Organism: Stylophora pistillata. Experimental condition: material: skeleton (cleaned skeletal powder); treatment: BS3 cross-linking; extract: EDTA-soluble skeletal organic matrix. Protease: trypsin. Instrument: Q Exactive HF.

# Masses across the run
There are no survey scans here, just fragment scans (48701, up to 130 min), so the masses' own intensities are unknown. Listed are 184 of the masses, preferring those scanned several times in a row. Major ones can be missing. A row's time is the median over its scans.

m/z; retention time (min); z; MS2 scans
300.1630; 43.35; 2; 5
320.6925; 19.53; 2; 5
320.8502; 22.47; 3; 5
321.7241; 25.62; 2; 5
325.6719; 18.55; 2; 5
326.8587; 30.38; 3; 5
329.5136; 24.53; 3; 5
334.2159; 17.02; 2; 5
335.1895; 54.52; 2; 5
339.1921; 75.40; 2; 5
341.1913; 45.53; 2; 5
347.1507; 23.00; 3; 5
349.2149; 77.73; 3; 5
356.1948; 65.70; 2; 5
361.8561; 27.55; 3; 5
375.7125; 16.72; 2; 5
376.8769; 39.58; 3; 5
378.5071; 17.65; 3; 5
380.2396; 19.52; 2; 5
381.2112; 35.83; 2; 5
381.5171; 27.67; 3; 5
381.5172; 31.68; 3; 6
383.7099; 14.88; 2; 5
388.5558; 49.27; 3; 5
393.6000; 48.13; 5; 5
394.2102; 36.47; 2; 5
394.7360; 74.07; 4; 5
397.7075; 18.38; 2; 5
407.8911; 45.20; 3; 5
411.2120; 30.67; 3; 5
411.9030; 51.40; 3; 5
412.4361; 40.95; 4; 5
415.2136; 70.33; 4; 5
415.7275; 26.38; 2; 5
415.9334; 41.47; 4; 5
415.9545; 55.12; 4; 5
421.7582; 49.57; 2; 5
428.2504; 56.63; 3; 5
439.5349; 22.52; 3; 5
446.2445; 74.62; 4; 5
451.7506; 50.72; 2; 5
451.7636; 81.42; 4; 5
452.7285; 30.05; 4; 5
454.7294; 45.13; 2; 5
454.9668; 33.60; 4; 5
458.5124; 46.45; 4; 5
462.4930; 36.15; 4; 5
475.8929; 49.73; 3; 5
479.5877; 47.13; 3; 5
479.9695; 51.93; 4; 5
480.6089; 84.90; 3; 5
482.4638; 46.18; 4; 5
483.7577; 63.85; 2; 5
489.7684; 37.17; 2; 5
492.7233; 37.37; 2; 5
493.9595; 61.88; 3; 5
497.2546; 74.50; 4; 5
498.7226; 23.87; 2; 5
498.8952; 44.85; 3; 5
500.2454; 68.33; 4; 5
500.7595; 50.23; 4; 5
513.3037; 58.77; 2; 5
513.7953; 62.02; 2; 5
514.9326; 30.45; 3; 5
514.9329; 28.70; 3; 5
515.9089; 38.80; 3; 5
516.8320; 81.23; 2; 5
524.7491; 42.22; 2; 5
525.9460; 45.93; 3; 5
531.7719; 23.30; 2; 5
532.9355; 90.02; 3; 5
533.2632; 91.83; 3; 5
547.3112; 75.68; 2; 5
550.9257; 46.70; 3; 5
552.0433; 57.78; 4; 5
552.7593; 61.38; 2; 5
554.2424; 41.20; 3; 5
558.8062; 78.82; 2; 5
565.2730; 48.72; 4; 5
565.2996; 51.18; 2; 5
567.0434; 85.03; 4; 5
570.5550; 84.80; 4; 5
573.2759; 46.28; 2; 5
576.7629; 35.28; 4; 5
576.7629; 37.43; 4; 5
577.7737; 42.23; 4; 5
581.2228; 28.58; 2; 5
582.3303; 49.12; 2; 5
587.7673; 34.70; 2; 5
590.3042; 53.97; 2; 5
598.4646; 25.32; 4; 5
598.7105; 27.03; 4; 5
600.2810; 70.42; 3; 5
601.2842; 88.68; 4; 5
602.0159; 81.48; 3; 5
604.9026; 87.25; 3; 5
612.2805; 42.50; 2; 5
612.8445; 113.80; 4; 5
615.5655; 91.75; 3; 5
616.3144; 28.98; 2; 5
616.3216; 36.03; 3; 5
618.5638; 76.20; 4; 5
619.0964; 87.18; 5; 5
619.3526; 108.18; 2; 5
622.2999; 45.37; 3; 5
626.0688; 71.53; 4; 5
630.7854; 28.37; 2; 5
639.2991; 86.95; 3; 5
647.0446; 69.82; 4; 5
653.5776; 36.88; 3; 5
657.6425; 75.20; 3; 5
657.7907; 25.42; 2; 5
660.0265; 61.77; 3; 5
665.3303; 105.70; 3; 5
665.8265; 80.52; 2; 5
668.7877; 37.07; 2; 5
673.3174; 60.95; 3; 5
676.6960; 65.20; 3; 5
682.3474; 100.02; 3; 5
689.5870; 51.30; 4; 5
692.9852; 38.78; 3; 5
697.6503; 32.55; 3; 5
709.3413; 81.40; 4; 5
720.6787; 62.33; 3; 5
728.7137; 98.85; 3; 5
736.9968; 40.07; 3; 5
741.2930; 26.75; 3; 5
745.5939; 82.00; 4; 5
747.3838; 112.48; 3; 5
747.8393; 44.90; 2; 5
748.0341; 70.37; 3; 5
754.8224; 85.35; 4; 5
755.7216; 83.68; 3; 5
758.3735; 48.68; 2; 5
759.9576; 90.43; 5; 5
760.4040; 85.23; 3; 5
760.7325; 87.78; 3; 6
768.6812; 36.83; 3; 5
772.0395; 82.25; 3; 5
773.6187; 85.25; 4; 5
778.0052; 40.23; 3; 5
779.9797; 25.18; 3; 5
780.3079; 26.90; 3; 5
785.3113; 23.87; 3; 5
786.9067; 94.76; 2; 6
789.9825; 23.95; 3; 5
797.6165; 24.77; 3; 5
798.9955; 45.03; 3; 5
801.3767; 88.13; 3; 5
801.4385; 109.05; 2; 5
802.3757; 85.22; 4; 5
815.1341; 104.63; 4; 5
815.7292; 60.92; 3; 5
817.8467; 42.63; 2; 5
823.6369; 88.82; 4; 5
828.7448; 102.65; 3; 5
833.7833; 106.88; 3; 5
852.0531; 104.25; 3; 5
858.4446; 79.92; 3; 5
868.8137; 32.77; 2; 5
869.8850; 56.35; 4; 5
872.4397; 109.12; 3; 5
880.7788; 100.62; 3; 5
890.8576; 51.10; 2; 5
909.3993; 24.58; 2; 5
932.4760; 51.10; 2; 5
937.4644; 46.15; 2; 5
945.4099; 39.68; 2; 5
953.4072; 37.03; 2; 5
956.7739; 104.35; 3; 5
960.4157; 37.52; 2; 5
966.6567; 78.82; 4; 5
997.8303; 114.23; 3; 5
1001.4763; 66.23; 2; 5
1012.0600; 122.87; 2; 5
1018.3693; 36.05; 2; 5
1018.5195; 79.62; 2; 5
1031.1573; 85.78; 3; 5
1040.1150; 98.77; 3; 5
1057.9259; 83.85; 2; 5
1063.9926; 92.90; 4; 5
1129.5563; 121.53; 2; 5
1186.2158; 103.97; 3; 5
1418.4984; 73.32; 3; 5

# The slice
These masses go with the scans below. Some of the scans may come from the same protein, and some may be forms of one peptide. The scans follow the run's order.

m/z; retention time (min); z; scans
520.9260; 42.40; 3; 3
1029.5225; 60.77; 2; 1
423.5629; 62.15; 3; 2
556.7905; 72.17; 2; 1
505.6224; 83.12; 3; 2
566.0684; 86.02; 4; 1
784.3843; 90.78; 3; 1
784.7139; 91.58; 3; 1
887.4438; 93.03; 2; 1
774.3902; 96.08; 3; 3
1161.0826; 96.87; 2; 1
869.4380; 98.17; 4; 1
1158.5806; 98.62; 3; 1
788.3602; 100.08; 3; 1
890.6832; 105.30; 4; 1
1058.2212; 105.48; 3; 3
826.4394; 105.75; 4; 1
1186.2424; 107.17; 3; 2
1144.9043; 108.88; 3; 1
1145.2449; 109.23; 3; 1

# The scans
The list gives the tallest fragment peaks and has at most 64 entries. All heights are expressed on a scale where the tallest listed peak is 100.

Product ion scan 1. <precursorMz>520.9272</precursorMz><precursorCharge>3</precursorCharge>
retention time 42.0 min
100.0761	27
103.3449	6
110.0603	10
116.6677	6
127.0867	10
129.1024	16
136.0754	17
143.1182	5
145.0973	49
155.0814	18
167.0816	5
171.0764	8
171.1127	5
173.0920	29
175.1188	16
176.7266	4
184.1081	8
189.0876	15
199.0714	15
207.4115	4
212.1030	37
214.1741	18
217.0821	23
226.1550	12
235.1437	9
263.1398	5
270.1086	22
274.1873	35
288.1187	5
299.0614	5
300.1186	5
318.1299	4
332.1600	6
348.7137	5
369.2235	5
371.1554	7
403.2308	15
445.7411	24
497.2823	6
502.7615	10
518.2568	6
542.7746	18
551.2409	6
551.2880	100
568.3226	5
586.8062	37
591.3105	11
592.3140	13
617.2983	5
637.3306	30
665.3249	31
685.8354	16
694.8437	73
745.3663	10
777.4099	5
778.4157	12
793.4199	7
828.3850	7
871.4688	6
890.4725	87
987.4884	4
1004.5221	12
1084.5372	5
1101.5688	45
Ions assigned: 175.1188: y_1 +R, 274.1873: y_2 +V, 403.2308: y_3 +E, 518.2568: y_4 +D, 665.3249: y_5 +F, 793.4199: y_6 +K, 890.4725: y_7 +P, 445.7411: y_7(2+), 1004.5221: y_8 +N, 502.7615: y_8(2+), 1101.5688: y_9 +P, 551.2880: y_9(2+), 586.8062: y_10(2+) +A, 637.3306: y_11(2+) +T, 694.8437: y_12(2+) +D, 745.3663: y_13(2+) +T, 173.0920: b_2 +AT, 288.1187: b_3 +D, 987.4884: y_8-NH3, 1084.5372: y_9-NH3, 542.7746: y_9-NH3(2+), 685.8354: y_12-H2O(2+), 155.0814: b_2-H2O, 270.1086: b_3-H2O, 371.1554: b_4-H2O, 145.0973: a_2, 184.1081: int. PN-CO, 189.0876: int. TD-CO, 199.0714: int. TD-H2O, 212.1030: int. PN, 217.0821: int. TD, 226.1550: int. PK, 300.1186: int. TDT-H2O, 318.1299: int. TDT
Sequence: ATDTAPNPKFDEVR
Reliability: 99%
Not ruled out: n/a

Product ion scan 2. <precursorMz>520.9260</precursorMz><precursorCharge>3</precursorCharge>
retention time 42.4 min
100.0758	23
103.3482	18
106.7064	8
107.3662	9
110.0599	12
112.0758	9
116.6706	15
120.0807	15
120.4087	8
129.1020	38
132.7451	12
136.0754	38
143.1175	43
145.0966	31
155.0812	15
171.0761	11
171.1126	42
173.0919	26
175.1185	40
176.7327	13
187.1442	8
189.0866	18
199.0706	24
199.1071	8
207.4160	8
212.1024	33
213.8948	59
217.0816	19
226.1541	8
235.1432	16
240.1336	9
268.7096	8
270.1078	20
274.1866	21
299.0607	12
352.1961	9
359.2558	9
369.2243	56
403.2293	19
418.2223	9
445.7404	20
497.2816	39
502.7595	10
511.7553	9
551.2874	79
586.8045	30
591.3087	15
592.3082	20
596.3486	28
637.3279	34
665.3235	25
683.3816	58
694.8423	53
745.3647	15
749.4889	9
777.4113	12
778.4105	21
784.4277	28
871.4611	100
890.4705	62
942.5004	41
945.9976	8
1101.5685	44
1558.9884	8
The same precursor as scan 1 and at about the same time. The peaks in common include that scan's y_7(2+), y_8(2+), y_9, y_9(2+), y_10(2+), y_11(2+), y_12(2+) and y_13(2+).
Ions assigned: 175.1185: y_1 +R, 274.1866: y_2 +V, 403.2293: y_3 +E, 665.3235: y_5 +FD, 890.4705: y_7 +PK, 445.7404: y_7(2+), 502.7595: y_8(2+) +N, 1101.5685: y_9 +P, 551.2874: y_9(2+), 586.8045: y_10(2+) +A, 637.3279: y_11(2+) +T, 694.8423: y_12(2+) +D, 745.3647: y_13(2+) +T, 173.0919: b_2 +AT, 155.0812: b_2-H2O, 270.1078: b_3-H2O, 145.0966: a_2, 120.0807: imm. F
Sequence: ATDTAPNPKFDEVR
Reliability: 99%
Not ruled out: n/a

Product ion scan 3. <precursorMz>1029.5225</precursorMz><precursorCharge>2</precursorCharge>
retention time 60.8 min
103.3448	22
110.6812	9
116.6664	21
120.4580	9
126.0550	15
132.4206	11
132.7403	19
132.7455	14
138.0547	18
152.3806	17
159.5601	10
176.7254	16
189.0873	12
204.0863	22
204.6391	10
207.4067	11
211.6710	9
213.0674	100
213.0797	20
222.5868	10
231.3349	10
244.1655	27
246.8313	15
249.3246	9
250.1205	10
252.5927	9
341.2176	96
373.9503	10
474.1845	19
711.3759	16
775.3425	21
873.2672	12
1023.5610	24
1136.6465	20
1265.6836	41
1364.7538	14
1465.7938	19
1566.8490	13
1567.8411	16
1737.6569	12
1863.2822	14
Ions assigned: 244.1655: y_2 +PK, 341.2176: y_3 +P, 711.3759: y_6 +NQQ, 1023.5610: y_9 +NVV, 1136.6465: y_10 +I, 1265.6836: y_11 +E, 1364.7538: y_12 +V, 1465.7938: y_13 +T, 1566.8490: y_14 +T, 189.0873: b_2 +TS, 474.1845: b_5-H2O, 775.3425: b_8-H2O, 1567.8411: y_14 isotope
Sequence: TSSSETTVEINVVNQQPPK
Reliability: 99%
Not ruled out: n/a

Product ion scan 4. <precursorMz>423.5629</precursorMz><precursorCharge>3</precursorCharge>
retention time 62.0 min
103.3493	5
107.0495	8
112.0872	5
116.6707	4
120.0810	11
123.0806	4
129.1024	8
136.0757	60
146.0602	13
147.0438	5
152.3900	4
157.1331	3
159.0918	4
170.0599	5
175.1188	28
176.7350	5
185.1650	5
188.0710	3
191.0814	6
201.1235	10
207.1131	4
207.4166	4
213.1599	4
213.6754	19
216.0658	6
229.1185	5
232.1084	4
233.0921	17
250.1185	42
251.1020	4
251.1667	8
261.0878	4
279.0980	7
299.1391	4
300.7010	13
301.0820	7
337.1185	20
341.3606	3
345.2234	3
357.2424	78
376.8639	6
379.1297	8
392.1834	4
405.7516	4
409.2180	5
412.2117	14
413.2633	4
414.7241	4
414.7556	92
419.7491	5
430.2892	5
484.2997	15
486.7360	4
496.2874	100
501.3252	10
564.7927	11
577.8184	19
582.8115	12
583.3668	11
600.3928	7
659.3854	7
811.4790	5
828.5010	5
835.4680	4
Ions assigned: 175.1188: y_1 +R, 430.2892: y_3 +VR, 501.3252: y_4 +A, 251.1667: y_4(2+), 600.3928: y_5 +V, 300.7010: y_5(2+), 357.2424: y_6(2+) +L, 828.5010: y_7 +D, 414.7556: y_7(2+), 496.2874: y_8(2+) +Y, 577.8184: y_9(2+) +Y, 413.2633: y_3-NH3, 484.2997: y_4-NH3, 583.3668: y_5-NH3, 811.4790: y_7-NH3, 405.7516: y_7-H2O(2+), 261.0878: b_2-NH3, 250.1185: a_2, 185.1650: int. LV-CO, 201.1235: int. DL-CO, 213.1599: int. LV, 229.1185: int. DL, 251.1020: int. YD-CO, 279.0980: int. YD, 392.1834: int. YDL, 112.0872: imm. R-NH3, 136.0757: imm. Y
Sequence: NYYDLVAVRR
Reliability: 99%
Not ruled out: n/a

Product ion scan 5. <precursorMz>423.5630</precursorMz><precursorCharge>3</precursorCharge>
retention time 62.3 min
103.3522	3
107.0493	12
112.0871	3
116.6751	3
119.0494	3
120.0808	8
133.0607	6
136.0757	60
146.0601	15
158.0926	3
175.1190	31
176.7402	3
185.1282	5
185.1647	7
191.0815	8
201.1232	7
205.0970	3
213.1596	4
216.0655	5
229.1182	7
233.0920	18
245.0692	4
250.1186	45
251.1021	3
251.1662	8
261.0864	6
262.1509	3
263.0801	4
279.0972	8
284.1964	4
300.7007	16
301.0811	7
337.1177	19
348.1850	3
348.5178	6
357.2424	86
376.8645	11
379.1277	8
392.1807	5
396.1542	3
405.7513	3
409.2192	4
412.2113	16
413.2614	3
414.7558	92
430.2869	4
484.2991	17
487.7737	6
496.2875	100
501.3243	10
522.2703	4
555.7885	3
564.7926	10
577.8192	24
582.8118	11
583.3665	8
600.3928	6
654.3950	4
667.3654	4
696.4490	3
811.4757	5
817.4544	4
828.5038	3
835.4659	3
The same precursor as scan 4 and at about the same time. Recurring here: scan 4's y_4(2+), y_5, y_5(2+), y_6(2+), y_7, y_7(2+), y_8(2+) and y_9(2+).
Ions assigned: 175.1190: y_1 +R, 430.2869: y_3 +VR, 501.3243: y_4 +A, 251.1662: y_4(2+), 600.3928: y_5 +V, 300.7007: y_5(2+), 357.2424: y_6(2+) +L, 828.5038: y_7 +D, 414.7558: y_7(2+), 496.2875: y_8(2+) +Y, 577.8192: y_9(2+) +Y, 158.0926: y_1-NH3, 413.2614: y_3-NH3, 484.2991: y_4-NH3, 583.3665: y_5-NH3, 696.4490: y_6-NH3, 811.4757: y_7-NH3, 405.7513: y_7-H2O(2+), 487.7737: y_8-NH3(2+), 261.0864: b_2-NH3, 250.1186: a_2, 185.1647: int. LV-CO, 201.1232: int. DL-CO, 213.1596: int. LV, 229.1182: int. DL, 251.1021: int. YD-CO, 279.0972: int. YD, 284.1964: int. LVA, 392.1807: int. YDL, 112.0871: imm. R-NH3, 136.0757: imm. Y
Sequence: NYYDLVAVRR
Reliability: 99%
Not ruled out: n/a

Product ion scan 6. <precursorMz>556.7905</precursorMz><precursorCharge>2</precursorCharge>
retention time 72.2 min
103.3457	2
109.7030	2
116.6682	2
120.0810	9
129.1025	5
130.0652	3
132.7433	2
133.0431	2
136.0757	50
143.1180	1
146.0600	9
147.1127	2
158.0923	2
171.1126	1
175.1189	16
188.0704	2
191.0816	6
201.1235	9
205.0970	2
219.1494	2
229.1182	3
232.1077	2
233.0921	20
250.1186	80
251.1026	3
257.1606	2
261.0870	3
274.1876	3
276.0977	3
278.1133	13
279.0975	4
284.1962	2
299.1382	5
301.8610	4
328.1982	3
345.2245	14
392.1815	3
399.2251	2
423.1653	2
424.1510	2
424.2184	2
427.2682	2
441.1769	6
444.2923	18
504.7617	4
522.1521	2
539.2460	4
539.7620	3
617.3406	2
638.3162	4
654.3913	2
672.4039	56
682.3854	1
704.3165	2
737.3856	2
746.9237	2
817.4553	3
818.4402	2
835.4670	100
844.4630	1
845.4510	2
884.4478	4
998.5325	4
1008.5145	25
Compared with scan 4, the neutral mass is about 156.10 Da lighter. Recurring here: scan 4's y_1. Moved by the same mass: that scan's y_3 to 274.1876 (y_2 here), y_4 to 345.2245 (y_3 here), y_5 to 444.2923 (y_4 here), y_7 to 672.4039 (y_6 here).
Ions assigned: 175.1189: y_1 +R, 274.1876: y_2 +V, 345.2245: y_3 +A, 444.2923: y_4 +V, 672.4039: y_6 +DL, 835.4670: y_7 +Y, 998.5325: y_8 +Y, 278.1133: b_2 +NY, 441.1769: b_3 +Y, 158.0923: y_1-NH3, 257.1606: y_2-NH3, 328.1982: y_3-NH3, 427.2682: y_4-NH3, 654.3913: y_6-H2O, 817.4553: y_7-H2O, 818.4402: y_7-NH3, 261.0870: b_2-NH3, 423.1653: b_3-H2O, 424.1510: b_3-NH3, 250.1186: a_2, 143.1180: int. VA-CO, 171.1126: int. VA, 201.1235: int. DL-CO, 229.1182: int. DL, 251.1026: int. YD-CO, 279.0975: int. YD, 284.1962: int. LVA, 392.1815: int. YDL, 399.2251: int. DLVA, 136.0757: imm. Y
Sequence: NYYDLVAVR
Reliability: 99%
Not ruled out: n/a

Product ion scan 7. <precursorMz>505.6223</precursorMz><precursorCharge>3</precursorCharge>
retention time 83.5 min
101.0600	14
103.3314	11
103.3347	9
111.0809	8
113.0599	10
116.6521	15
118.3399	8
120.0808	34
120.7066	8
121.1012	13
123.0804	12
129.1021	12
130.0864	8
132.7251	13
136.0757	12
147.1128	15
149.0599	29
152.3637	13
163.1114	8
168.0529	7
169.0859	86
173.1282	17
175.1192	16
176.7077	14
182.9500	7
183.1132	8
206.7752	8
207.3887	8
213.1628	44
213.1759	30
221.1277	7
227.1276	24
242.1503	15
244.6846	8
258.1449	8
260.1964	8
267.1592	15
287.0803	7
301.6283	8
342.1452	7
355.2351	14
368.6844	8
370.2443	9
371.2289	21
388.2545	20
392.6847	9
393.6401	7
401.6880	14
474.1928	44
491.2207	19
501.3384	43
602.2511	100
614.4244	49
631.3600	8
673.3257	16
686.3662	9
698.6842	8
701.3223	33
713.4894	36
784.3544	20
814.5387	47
Ions assigned: 147.1128: y_1 +K, 260.1964: y_2 +I, 388.2545: y_3 +Q, 501.3384: y_4 +L, 614.4244: y_5 +I, 713.4894: y_6 +V, 814.5387: y_7 +T, 474.1928: b_4, 602.2511: b_5 +Q, 301.6283: b_5(2+), 701.3223: b_6 +V, 401.6880: b_7(2+) +T, 129.1021: y_1-H2O, 130.0864: y_1-NH3, 370.2443: y_3-H2O, 371.2289: y_3-NH3, 784.3544: b_7-H2O, 392.6847: b_7-H2O(2+), 673.3257: a_6, 242.1503: int. LQ, 355.2351: int. ILQ
Sequence: DRSDQVTVILQIK
Reliability: 99%
Not ruled out: n/a

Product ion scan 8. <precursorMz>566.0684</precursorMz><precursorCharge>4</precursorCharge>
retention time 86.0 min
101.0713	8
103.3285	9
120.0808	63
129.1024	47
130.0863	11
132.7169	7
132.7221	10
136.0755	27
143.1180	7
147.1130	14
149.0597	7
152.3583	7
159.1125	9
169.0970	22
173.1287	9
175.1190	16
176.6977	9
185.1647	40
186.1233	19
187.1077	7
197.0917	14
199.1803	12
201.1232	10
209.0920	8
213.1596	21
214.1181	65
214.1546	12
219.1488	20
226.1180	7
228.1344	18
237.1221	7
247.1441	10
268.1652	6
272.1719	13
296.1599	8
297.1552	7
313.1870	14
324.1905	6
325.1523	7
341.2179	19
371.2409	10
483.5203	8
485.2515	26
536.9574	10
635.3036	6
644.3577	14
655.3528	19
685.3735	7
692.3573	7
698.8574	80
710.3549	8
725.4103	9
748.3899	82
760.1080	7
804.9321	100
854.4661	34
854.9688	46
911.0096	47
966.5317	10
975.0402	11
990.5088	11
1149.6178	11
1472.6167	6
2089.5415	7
Ions assigned: 175.1190: y_1 +R, 371.2409: y_3 +PV, 186.1233: y_3(2+), 990.5088: y_8, 698.8574: y_11(2+) +SYR, 748.3899: y_12(2+) +V, 804.9321: y_13(2+) +L, 536.9574: y_13(3+), 854.4661: y_14(2+) +V, 911.0096: y_15(2+) +L, 975.0402: y_16(2+) +Q, 214.1181: b_2 +VN, 313.1870: b_3 +V, 966.5317: y_16-NH3(2+), 197.0917: b_2-NH3, 296.1599: b_3-NH3, 159.1125: int. VS-CO, 169.0970: int. VS-H2O, 185.1647: int. LV-CO, 187.1077: int. VS, 213.1596: int. LV, 228.1344: int. VQ, 341.2179: int. VQL, 101.0713: imm. Q, 136.0755: imm. Y, 854.9688: y_14(2+) isotope
Sequence: VNVQLVLVSYRPEQQHPVR
Reliability: 99%
Not ruled out: n/a

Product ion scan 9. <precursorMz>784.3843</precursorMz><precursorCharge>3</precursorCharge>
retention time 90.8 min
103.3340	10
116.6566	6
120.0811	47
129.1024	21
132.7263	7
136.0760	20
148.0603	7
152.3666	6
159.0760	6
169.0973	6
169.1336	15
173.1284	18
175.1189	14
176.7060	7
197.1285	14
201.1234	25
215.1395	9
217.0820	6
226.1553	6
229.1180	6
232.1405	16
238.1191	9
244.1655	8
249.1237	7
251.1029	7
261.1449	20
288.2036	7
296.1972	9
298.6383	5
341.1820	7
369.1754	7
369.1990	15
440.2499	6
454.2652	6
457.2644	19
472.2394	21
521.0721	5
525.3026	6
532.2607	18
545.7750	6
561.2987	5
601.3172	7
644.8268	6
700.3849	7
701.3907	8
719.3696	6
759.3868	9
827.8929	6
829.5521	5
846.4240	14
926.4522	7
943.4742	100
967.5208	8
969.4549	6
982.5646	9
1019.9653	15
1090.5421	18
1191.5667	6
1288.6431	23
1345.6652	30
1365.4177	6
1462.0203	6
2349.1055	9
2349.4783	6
Ions assigned: 175.1189: y_1 +R, 232.1405: y_2 +G, 369.1990: y_3 +H, 532.2607: y_4 +Y, 759.3868: y_6 +NL, 846.4240: y_7 +S, 943.4742: y_8 +P, 472.2394: y_8(2+), 1090.5421: y_9 +F, 545.7750: y_9(2+), 1288.6431: y_11 +PT, 644.8268: y_11(2+), 1345.6652: y_12 +G, 201.1234: b_2 +IS, 926.4522: y_8-NH3, 296.1972: b_3-H2O, 173.1284: a_2, 197.1285: int. IT-H2O, 215.1395: int. IT, 217.0820: int. TD, 249.1237: int. TF, 120.0811: imm. F, 136.0760: imm. Y
Sequence: ISITDTNNFGPTFPSNLYHGR
Reliability: 99%
Not ruled out: n/a

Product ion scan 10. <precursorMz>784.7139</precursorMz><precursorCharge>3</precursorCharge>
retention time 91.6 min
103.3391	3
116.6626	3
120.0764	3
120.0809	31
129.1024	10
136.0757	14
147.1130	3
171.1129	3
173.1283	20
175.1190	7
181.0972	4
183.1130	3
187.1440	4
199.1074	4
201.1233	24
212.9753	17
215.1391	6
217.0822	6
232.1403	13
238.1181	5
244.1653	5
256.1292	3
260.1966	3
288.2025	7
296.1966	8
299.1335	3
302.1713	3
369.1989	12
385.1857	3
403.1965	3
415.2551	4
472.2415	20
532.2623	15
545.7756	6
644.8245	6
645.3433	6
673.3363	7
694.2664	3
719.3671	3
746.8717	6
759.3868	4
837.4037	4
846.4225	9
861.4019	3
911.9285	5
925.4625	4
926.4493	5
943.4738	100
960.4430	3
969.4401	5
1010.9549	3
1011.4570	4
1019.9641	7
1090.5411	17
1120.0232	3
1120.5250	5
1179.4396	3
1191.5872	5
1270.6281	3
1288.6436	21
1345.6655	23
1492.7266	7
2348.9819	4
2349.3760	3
Against scan 9, the neutral mass is about 0.99 Da heavier. Recurring here: that scan's y_7, y_8, y_8(2+), y_9, y_9(2+), y_11, y_11(2+) and y_12.
Ions assigned: 175.1190: y_1 +R, 232.1403: y_2 +G, 369.1989: y_3 +H, 532.2623: y_4 +Y, 645.3433: y_5 +L, 759.3868: y_6 +N, 846.4225: y_7 +S, 943.4738: y_8 +P, 472.2415: y_8(2+), 1090.5411: y_9 +F, 545.7756: y_9(2+), 1191.5872: y_10 +T, 1288.6436: y_11 +P, 644.8245: y_11(2+), 1345.6655: y_12 +G, 673.3363: y_12(2+), 1492.7266: y_13 +F, 746.8717: y_13(2+), 861.4019: y_15(2+) +NN(+0.98), 911.9285: y_16(2+) +T, 969.4401: y_17(2+) +D, 1019.9641: y_18(2+) +T, 1120.0232: y_20(2+) +SI, 201.1233: b_2 +IS, 415.2551: b_4 +IT, 925.4625: y_8-H2O, 926.4493: y_8-NH3, 1270.6281: y_11-H2O, 960.4430: y_17-H2O(2+), 1010.9549: y_18-H2O(2+), 1011.4570: y_18-NH3(2+), 183.1130: b_2-H2O, 296.1966: b_3-H2O, 173.1283: a_2, 171.1129: int. PT-CO, 181.0972: int. PT-H2O, 187.1440: int. IT-CO, 199.1074: int. PT, 215.1391: int. IT, 217.0822: int. TD, 238.1181: int. GPT-H2O, 256.1292: int. GPT, 299.1335: int. PSN, 302.1713: int. SIT, 403.1965: int. FGPT, 120.0809: imm. F, 136.0757: imm. Y, 1120.5250: y_20(2+) isotope
Sequence: ISITDTNN(+0.98)FGPTFPSNLYHGR
Reliability: 60%
Not ruled out: ISITDTN(+0.98)NFGPTFPSNLYHGR [40%]
Positional isomers that this scan does not fully resolve.

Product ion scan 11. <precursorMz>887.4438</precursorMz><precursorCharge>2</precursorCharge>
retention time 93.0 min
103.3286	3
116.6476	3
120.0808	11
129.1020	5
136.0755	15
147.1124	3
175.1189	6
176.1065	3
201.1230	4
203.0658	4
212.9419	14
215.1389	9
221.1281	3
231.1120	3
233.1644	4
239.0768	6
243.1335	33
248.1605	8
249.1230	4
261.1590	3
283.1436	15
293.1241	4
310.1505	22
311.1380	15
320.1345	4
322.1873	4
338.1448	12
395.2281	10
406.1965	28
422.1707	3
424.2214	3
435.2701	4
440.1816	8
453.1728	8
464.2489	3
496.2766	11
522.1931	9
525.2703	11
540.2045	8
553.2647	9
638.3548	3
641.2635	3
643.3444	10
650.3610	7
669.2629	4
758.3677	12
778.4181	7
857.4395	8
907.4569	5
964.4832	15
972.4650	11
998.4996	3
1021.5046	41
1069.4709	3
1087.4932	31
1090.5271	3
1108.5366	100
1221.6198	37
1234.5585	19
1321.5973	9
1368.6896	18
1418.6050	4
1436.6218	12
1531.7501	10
Ions assigned: 175.1189: y_1 +R, 322.1873: y_2 +F, 435.2701: y_3 +L, 650.3610: y_5 +SQ, 778.4181: y_6 +Q, 907.4569: y_7 +E, 964.4832: y_8 +G, 1021.5046: y_9 +G, 1108.5366: y_10 +S, 1221.6198: y_11 +I, 1368.6896: y_12 +F, 1531.7501: y_13 +Y, 243.1335: b_2 +LE, 406.1965: b_3 +Y, 553.2647: b_4 +F, 1090.5271: y_10-H2O, 1321.5973: b_12-H2O, 215.1389: a_2, 525.2703: a_4, 201.1230: int. IS, 233.1644: int. FI-CO, 261.1590: int. FI, 283.1436: int. YF-CO, 311.1380: int. YF, 422.1707: int. EYF-H2O, 424.2214: int. YFI, 440.1816: int. EYF, 120.0808: imm. F, 136.0755: imm. Y
Sequence: LEYFISGGEQSQLFR
Reliability: 99%
Not ruled out: n/a

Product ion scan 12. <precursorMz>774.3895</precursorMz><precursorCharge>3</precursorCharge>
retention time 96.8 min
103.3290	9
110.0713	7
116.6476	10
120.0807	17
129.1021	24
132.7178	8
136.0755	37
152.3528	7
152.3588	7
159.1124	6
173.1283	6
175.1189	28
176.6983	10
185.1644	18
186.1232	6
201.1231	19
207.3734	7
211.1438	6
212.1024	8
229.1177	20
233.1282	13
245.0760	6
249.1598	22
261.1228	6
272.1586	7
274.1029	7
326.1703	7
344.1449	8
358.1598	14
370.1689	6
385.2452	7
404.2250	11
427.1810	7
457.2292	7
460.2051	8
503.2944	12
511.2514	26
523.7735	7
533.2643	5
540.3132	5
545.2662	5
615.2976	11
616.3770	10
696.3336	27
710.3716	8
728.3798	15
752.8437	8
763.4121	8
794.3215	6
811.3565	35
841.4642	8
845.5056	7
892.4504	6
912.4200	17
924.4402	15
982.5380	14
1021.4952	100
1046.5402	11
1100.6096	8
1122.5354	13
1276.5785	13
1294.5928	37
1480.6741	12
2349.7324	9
Ions assigned: 175.1189: y_1 +R, 404.2250: y_3 +TQ, 533.2643: y_4 +E, 696.3336: y_5 +Y, 811.3565: y_6 +D, 924.4402: y_7 +L, 1021.4952: y_8 +P, 511.2514: y_8(2+), 1122.5354: y_9 +T, 1294.5928: y_11 +GD, 1480.6741: y_13 +SV, 229.1177: b_2 +ID, 358.1598: b_3 +E, 457.2292: b_4 +V, 615.2976: b_6 +TG, 728.3798: b_7 +L, 841.4642: b_8 +I, 794.3215: y_6-NH3, 1276.5785: y_11-H2O, 710.3716: b_7-H2O, 201.1231: a_2, 211.1438: int. PL, 245.0760: int. DE, 272.1586: int. TGL, 274.1029: int. GDT, 326.1703: int. PLD, 344.1449: int. DEV, 385.2452: int. TGLI, 136.0755: imm. Y
Sequence: IDEVTGLISVGDTPLDYETQR
Reliability: 99%
Not ruled out: n/a

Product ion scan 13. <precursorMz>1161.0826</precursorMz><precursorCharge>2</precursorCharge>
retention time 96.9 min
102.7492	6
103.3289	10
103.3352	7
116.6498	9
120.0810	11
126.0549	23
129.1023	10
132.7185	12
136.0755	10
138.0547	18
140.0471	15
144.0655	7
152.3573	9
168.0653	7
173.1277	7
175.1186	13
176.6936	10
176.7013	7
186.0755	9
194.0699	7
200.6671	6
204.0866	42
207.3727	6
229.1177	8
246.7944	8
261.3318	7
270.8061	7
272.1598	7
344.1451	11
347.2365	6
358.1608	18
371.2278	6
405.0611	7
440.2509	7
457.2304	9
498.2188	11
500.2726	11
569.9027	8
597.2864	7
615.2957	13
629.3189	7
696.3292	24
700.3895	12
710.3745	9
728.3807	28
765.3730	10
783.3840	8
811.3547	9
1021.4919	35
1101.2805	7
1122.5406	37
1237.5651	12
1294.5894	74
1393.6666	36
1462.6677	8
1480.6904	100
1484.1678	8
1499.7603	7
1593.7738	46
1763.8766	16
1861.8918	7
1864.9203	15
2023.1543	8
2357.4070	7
Same neutral mass as scan 12, at another charge and at about the same time. Recurring here: scan 12's b_7, y_1, y_5, y_6, y_8, y_9, y_11 and y_13.
Ions assigned: 175.1186: y_1 +R, 696.3292: y_5, 811.3547: y_6 +D, 1021.4919: y_8 +PL, 1122.5406: y_9 +T, 1237.5651: y_10 +D, 1294.5894: y_11 +G, 1393.6666: y_12 +V, 1480.6904: y_13 +S, 1593.7738: y_14 +I, 1763.8766: y_16 +GL, 1864.9203: y_17 +T, 229.1177: b_2 +ID, 358.1608: b_3 +E, 457.2304: b_4 +V, 615.2957: b_6 +TG, 728.3807: b_7 +L, 1462.6677: y_13-H2O, 597.2864: b_6-H2O, 710.3745: b_7-H2O, 700.3895: a_7, 272.1598: int. TGL, 344.1451: int. DEV, 371.2278: int. VTGL, 136.0755: imm. Y
Sequence: IDEVTGLISVGDTPLDYETQR
Reliability: 99%
Not ruled out: n/a

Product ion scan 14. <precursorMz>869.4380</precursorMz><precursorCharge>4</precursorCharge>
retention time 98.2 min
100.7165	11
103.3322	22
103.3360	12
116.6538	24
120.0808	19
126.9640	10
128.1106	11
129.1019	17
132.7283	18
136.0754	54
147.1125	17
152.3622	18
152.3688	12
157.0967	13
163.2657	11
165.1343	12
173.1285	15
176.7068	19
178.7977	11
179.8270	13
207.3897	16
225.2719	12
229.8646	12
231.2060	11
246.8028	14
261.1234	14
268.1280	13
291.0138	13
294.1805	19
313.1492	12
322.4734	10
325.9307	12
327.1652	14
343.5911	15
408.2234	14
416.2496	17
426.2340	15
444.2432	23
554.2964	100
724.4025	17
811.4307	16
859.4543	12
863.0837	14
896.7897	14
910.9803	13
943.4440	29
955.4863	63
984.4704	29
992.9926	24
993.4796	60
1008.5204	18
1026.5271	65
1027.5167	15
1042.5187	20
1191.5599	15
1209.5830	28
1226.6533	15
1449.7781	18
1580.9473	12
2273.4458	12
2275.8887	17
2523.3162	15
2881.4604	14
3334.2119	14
Ions assigned: 147.1125: y_1 +K, 294.1805: y_2 +F, 554.2964: y_4 +PY, 724.4025: y_6 +GL, 811.4307: y_7 +S, 955.4863: y_9 +SG, 1026.5271: y_10 +A, 1226.6533: y_12 +SI, 157.0967: b_2 +VG, 444.2432: b_5 +SSI, 943.4440: b_19(2+), 992.9926: b_20(2+) +V, 1042.5187: b_21(2+) +V, 1008.5204: y_10-H2O, 313.1492: b_4-H2O, 426.2340: b_5-H2O, 984.4704: b_20-NH3(2+), 129.1019: a_2, 416.2496: a_5, 261.1234: int. PY, 120.0808: imm. F, 136.0754: imm. Y
Sequence: VGSSIIATDSDGSQRPEGQVVYSIASGSGLPYFK as its M+2 isotope
Reliability: 90%
Not ruled out: n/a

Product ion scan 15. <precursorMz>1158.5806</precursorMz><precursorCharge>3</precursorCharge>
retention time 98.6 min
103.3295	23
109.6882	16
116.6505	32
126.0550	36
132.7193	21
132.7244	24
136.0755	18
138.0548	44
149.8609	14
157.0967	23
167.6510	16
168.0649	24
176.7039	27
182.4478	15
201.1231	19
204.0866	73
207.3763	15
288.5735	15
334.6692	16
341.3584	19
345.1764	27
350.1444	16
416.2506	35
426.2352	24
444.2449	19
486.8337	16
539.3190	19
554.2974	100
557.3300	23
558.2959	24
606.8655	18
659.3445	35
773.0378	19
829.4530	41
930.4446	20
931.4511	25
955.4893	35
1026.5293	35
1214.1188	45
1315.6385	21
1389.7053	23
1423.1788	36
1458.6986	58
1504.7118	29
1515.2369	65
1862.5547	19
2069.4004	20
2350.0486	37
Ions assigned: 554.2974: y_4, 955.4893: y_9, 1026.5293: y_10 +A, 1389.7053: y_13 +YSI, 1214.1188: y_23(2+), 1423.1788: y_27(2+), 1458.6986: y_28(2+) +A, 1515.2369: y_29(2+) +I, 157.0967: b_2 +VG, 444.2449: b_5 +SSI, 557.3300: b_6 +I, 426.2352: b_5-H2O, 539.3190: b_6-H2O, 416.2506: a_5, 345.1764: int. GSSI, 136.0755: imm. Y
Sequence: VGSSIIATDSDGSQRPEGQVVYSIASGSGLPYFK as its M+1 isotope
Reliability: 90%
Not ruled out: n/a

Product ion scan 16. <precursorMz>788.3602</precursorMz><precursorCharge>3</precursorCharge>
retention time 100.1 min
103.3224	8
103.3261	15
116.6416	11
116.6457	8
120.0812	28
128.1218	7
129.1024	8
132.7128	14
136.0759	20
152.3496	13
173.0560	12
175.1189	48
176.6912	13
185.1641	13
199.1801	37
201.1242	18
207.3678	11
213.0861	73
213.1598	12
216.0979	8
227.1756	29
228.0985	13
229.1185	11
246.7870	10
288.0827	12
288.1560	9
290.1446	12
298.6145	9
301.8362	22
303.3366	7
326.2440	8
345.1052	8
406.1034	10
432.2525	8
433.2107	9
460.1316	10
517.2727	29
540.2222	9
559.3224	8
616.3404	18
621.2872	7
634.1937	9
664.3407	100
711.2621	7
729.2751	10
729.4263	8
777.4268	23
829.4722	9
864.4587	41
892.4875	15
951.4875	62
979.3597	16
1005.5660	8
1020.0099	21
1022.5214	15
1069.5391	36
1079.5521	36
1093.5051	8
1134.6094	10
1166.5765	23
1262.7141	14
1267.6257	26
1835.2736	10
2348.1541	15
Ions assigned: 175.1189: y_1 +R, 517.2727: y_4 +DIN, 664.3407: y_5 +F, 777.4268: y_6 +I, 864.4587: y_16(2+), 951.4875: y_18(2+) +SS, 173.0560: b_2 +DG, 288.0827: b_3 +D, 345.1052: b_4 +G, 460.1316: b_5 +D, 634.1937: b_7 +SS, 729.2751: b_8-H2O, 216.0979: int. SGA, 288.1560: int. SSL, 433.2107: int. GIFD, 120.0812: imm. F, 136.0759: imm. Y
Sequence: DGDGDSSLYTITSGASGIFDINR as its M+2 isotope
Reliability: 85%
Not ruled out: n/a

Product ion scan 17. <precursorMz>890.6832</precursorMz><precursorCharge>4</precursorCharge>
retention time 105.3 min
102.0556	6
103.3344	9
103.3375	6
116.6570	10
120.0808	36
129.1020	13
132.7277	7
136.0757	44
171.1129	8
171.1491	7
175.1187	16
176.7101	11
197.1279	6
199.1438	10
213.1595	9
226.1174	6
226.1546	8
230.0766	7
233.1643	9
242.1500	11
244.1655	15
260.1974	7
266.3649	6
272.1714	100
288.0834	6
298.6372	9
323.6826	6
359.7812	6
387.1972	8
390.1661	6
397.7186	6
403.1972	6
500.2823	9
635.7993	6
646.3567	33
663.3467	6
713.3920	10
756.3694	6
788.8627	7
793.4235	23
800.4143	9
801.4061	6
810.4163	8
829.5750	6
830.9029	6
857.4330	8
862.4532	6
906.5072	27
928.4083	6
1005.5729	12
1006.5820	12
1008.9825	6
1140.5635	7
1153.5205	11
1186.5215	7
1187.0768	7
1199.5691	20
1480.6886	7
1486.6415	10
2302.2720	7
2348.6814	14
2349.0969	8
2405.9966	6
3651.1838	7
Ions assigned: 175.1187: y_1 +R, 272.1714: y_2 +P, 387.1972: y_3 +D, 500.2823: y_4 +I, 663.3467: y_5 +Y, 810.4163: y_6 +F, 1199.5691: y_9 +PYE, 1486.6415: y_12 +GN(+0.98)D, 1480.6886: y_26(2+), 171.1129: b_2 +VA, 242.1500: b_3 +A, 713.3920: b_7, 397.7186: b_8-H2O(2+), 288.0834: int. GN(+0.98)D, 390.1661: int. PYE, 102.0556: imm. E, 120.0808: imm. F, 136.0757: imm. Y
Sequence: VAAIDKDVGPNAELEYTITAGN(+0.98)DPYEFYIDPR as its M+2 isotope
Reliability: 75%
Not ruled out: VAAIDKDVGPNAELEYTITAGNDPYEFYIDPR as its M+3 isotope [5%]; VAAIDKDVGPN(+0.98)AELEYTITAGNDPYEFYIDPR as its M+2 isotope [5%]
Either deamidation, or the instrument picked a heavier isotope.

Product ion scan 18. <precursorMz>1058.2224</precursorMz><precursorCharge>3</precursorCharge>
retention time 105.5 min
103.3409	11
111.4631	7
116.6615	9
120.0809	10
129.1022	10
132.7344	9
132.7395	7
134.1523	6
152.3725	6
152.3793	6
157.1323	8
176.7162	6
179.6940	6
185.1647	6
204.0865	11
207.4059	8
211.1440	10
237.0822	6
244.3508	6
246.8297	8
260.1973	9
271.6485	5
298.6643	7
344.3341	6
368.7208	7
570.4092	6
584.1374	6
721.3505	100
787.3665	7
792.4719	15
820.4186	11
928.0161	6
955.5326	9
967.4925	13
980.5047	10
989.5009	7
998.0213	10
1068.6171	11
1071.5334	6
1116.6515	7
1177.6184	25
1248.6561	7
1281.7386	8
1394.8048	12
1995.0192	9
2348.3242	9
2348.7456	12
Ions assigned: 721.3505: y_6, 820.4186: y_7 +V, 967.4925: y_8 +F, 1177.6184: y_10 +PI, 1248.6561: y_11 +A, 792.4719: b_8, 955.5326: b_9 +Y, 1068.6171: b_10 +I, 1281.7386: b_12 +NV, 1394.8048: b_13 +L, 1995.0192: b_19, 998.0213: b_19(2+), 129.1022: y_1-H2O, 989.5009: b_19-NH3(2+), 211.1440: int. PI, 120.0809: imm. F
Sequence: SAPRPALVYINVLDANDNAPIFVPAEYNK as its M+1 isotope
Reliability: 90%
Not ruled out: n/a

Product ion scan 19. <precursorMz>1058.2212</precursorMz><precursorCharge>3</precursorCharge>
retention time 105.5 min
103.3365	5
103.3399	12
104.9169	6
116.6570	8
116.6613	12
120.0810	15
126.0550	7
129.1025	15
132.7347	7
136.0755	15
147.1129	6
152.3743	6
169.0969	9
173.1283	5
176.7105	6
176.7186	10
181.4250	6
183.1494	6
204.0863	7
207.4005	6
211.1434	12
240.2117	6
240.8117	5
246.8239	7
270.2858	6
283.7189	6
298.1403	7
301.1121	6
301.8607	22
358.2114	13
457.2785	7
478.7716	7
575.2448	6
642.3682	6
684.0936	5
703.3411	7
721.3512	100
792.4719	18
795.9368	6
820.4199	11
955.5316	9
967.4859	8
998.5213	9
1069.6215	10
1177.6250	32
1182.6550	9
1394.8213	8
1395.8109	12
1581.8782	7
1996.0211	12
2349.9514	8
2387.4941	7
Ions assigned: 147.1129: y_1 +K, 721.3512: y_6, 820.4199: y_7 +V, 967.4859: y_8 +F, 1177.6250: y_10 +PI, 792.4719: b_8, 955.5316: b_9 +Y, 1182.6550: b_11 +IN, 1394.8213: b_13 +VL, 129.1025: y_1-H2O, 703.3411: y_6-H2O, 169.0969: int. AP, 183.1494: int. PI-CO, 211.1434: int. PI, 298.1403: int. PAE, 301.1121: int. DAN, 358.2114: int. PIF, 457.2785: int. PIFV, 575.2448: int. PAEYN, 120.0810: imm. F, 136.0755: imm. Y
Sequence: SAPRPALVYINVLDANDNAPIFVPAEYNK as its M+1 isotope
Reliability: 75%
Not ruled out: SAPRPALVYINVLDAN(+0.98)DNAPIFVPAEYNK [5%]
Either deamidation, or the instrument picked a heavier isotope.

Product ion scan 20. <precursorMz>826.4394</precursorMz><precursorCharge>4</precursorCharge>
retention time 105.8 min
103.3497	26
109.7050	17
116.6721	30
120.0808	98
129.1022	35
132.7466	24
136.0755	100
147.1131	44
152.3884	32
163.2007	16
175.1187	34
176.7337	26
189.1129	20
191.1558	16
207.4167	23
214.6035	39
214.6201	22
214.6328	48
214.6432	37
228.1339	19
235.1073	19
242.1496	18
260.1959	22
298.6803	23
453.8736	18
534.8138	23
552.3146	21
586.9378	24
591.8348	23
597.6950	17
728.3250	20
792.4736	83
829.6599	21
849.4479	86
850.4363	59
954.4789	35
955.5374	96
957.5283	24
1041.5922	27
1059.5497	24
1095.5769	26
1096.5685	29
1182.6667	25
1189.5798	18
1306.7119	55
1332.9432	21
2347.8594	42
Ions assigned: 147.1131: y_1 +K, 850.4363: y_7, 1096.5685: y_9 +FV, 1306.7119: y_11 +PI, 792.4736: b_8, 955.5374: b_9 +Y, 534.8138: b_10(2+) +I, 1182.6667: b_11 +N, 591.8348: b_11(2+), 129.1022: y_1-H2O, 228.1339: a_3, 120.0808: imm. F, 136.0755: imm. Y
Sequence: SAPRPALVYINVLDANDNAPIFVPAEYN(+0.98)KK as its M+2 isotope
Reliability: 35%
Not ruled out: SAPRPALVYINVLDANDN(+0.98)APIFVPAEYNKK as its M+2 isotope [25%]; SAPRPALVYINVLDAN(+0.98)DNAPIFVPAEYNKK as its M+2 isotope [20%]; SAPRPALVYINVLDANDNAPIFVPAEYNKK as its M+3 isotope [5%]
Either deamidation, or the instrument picked a heavier isotope.

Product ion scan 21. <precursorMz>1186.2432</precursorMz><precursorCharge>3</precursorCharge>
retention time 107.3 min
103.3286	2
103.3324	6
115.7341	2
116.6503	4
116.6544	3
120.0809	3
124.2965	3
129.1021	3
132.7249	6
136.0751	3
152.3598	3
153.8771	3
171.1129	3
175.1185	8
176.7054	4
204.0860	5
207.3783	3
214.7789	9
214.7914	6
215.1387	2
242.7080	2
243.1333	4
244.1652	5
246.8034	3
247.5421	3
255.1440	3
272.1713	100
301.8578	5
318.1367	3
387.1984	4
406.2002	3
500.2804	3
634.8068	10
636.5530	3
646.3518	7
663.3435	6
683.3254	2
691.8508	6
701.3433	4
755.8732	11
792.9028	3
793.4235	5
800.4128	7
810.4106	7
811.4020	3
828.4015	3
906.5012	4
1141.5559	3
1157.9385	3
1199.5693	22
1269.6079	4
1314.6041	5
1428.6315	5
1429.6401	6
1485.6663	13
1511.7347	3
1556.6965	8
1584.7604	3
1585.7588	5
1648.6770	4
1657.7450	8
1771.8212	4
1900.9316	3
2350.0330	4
Ions assigned: 175.1185: y_1 +R, 272.1713: y_2 +P, 387.1984: y_3 +D, 500.2804: y_4 +I, 663.3435: y_5 +Y, 810.4106: y_6 +F, 1199.5693: y_9 +PYE, 1314.6041: y_10 +D, 1428.6315: y_11 +N, 1485.6663: y_12 +G, 1556.6965: y_13 +A, 1657.7450: y_14 +T, 171.1129: b_2 +VA, 1585.7588: b_29(2+), 255.1440: y_2-NH3, 215.1387: int. TI, 243.1333: int. EL, 120.0809: imm. F, 136.0751: imm. Y, 1429.6401: y_11 isotope
Sequence: VAAIDKDVGPNAELEYTITAGNDPYEFYIDPR
Reliability: 90%
Not ruled out: n/a

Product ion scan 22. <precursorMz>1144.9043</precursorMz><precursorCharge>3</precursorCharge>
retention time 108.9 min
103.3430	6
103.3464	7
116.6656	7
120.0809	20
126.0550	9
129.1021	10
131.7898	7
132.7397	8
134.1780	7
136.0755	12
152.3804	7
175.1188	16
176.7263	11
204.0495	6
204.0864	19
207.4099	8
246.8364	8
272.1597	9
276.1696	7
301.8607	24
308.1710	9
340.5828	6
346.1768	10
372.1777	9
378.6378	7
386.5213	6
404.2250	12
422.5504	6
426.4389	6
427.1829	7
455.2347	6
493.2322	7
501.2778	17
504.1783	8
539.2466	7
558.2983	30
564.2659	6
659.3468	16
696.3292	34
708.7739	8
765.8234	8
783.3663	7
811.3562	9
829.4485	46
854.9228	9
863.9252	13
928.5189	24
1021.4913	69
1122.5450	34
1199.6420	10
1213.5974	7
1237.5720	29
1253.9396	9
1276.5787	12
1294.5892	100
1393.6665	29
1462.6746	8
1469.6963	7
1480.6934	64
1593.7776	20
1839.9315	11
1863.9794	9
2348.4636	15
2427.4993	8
Compared with scan 13, the neutral mass is about 1111.54 Da heavier. Shared peaks include scan 13's y_6, y_8, y_9, y_10, y_11, y_12, y_13 and y_14. Shifted by that mass: scan 13's b_3 to 1469.6963 (b_13 here), b_7 to 1839.9315 (b_17 here).
Ions assigned: 175.1188: y_1 +R, 404.2250: y_3 +TQ, 696.3292: y_5 +YE, 811.3562: y_6 +D, 1021.4913: y_8 +PL, 1122.5450: y_9 +T, 1237.5720: y_10 +D, 1294.5892: y_11 +G, 1393.6665: y_12 +V, 1480.6934: y_13 +S, 1593.7776: y_14 +I, 493.2322: b_4, 1469.6963: b_13, 863.9252: b_16(2+) +VTG, 1839.9315: b_17 +L, 1276.5787: y_11-H2O, 1462.6746: y_13-H2O, 346.1768: b_3-H2O, 854.9228: b_16-H2O(2+), 272.1597: int. TGL, 276.1696: int. FK, 120.0809: imm. F, 136.0755: imm. Y
Sequence: YSLEGTSVFKIDEVTGLISVGDTPLDYETQR
Reliability: 90%
Not ruled out: n/a

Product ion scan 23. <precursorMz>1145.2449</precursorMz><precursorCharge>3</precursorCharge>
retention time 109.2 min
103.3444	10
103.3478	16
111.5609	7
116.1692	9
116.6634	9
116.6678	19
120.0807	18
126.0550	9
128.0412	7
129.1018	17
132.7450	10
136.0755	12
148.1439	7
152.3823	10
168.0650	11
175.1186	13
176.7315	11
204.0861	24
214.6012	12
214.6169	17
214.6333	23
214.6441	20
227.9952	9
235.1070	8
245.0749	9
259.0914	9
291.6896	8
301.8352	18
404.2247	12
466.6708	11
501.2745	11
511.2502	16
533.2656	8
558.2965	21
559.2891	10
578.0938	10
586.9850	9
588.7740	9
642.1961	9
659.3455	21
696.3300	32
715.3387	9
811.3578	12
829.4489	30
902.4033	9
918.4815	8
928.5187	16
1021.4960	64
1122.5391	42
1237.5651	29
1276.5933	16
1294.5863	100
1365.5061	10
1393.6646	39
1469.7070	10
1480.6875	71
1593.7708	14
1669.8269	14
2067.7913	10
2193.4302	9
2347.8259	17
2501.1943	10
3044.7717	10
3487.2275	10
Ions assigned: 175.1186: y_1 +R, 404.2247: y_3 +TQ, 533.2656: y_4 +E, 696.3300: y_5 +Y, 811.3578: y_6 +D, 1021.4960: y_8 +PL, 511.2502: y_8(2+), 1122.5391: y_9 +T, 1237.5651: y_10 +D, 1294.5863: y_11 +G, 1393.6646: y_12 +V, 1480.6875: y_13 +S, 1593.7708: y_14 +I, 1469.7070: b_13, 1669.8269: b_15 +VT, 245.0749: int. DE, 120.0807: imm. F, 136.0755: imm. Y
Sequence: YSLEGTSVFKIDEVTGLISVGDTPLDYETQR as its M+1 isotope
Reliability: 90%
Not ruled out: n/a

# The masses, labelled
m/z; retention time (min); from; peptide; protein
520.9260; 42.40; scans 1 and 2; ATDTAPNPKFDEVR; a variant or close relative of FAT4
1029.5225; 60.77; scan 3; TSSSETTVEINVVNQQPPK; a variant or close relative of FAT4
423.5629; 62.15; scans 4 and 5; NYYDLVAVRR; a variant or close relative of FAT4
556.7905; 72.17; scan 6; NYYDLVAVR; a variant or close relative of FAT4
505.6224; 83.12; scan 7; DRSDQVTVILQIK; a variant or close relative of FAT4
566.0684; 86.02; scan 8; VNVQLVLVSYRPEQQHPVR; a variant or close relative of FAT4
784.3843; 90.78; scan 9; ISITDTNNFGPTFPSNLYHGR; a variant or close relative of FAT4
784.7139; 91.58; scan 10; ISITDTNN(+0.98)FGPTFPSNLYHGR (site uncertain); a variant or close relative of FAT4
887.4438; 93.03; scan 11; LEYFISGGEQSQLFR; a variant or close relative of FAT4
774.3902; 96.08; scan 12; IDEVTGLISVGDTPLDYETQR; a variant or close relative of FAT4
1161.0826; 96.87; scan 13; IDEVTGLISVGDTPLDYETQR; a variant or close relative of FAT4
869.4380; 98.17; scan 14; VGSSIIATDSDGSQRPEGQVVYSIASGSGLPYFK as its M+2 isotope; a variant or close relative of FAT4
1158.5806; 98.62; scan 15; VGSSIIATDSDGSQRPEGQVVYSIASGSGLPYFK as its M+1 isotope; a variant or close relative of FAT4
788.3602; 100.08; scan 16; DGDGDSSLYTITSGASGIFDINR as its M+2 isotope; a variant or close relative of FAT4
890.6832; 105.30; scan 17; VAAIDKDVGPNAELEYTITAGN(+0.98)DPYEFYIDPR as its M+2 isotope (uncertain); a variant or close relative of FAT4
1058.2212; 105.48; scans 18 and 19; SAPRPALVYINVLDANDNAPIFVPAEYNK as its M+1 isotope; a variant or close relative of FAT4
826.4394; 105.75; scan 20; SAPRPALVYINVLDANDNAPIFVPAEYN(+0.98)KK as its M+2 isotope (uncertain); a variant or close relative of FAT4
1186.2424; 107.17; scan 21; VAAIDKDVGPNAELEYTITAGNDPYEFYIDPR; a variant or close relative of FAT4
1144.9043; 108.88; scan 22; YSLEGTSVFKIDEVTGLISVGDTPLDYETQR; a variant or close relative of FAT4
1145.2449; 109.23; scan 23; YSLEGTSVFKIDEVTGLISVGDTPLDYETQR as its M+1 isotope; a variant or close relative of FAT4

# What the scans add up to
- Scans 1, 2, 3, 4, 5, 6, 7, 8, 9, 10, 11, 12, 13, 14, 15, 16, 17, 18, 19, 20, 21, 22 and 23: 15 peptides of Protocadherin Fat 4 (FAT4, A0A2B4T2G2) or of its close relatives.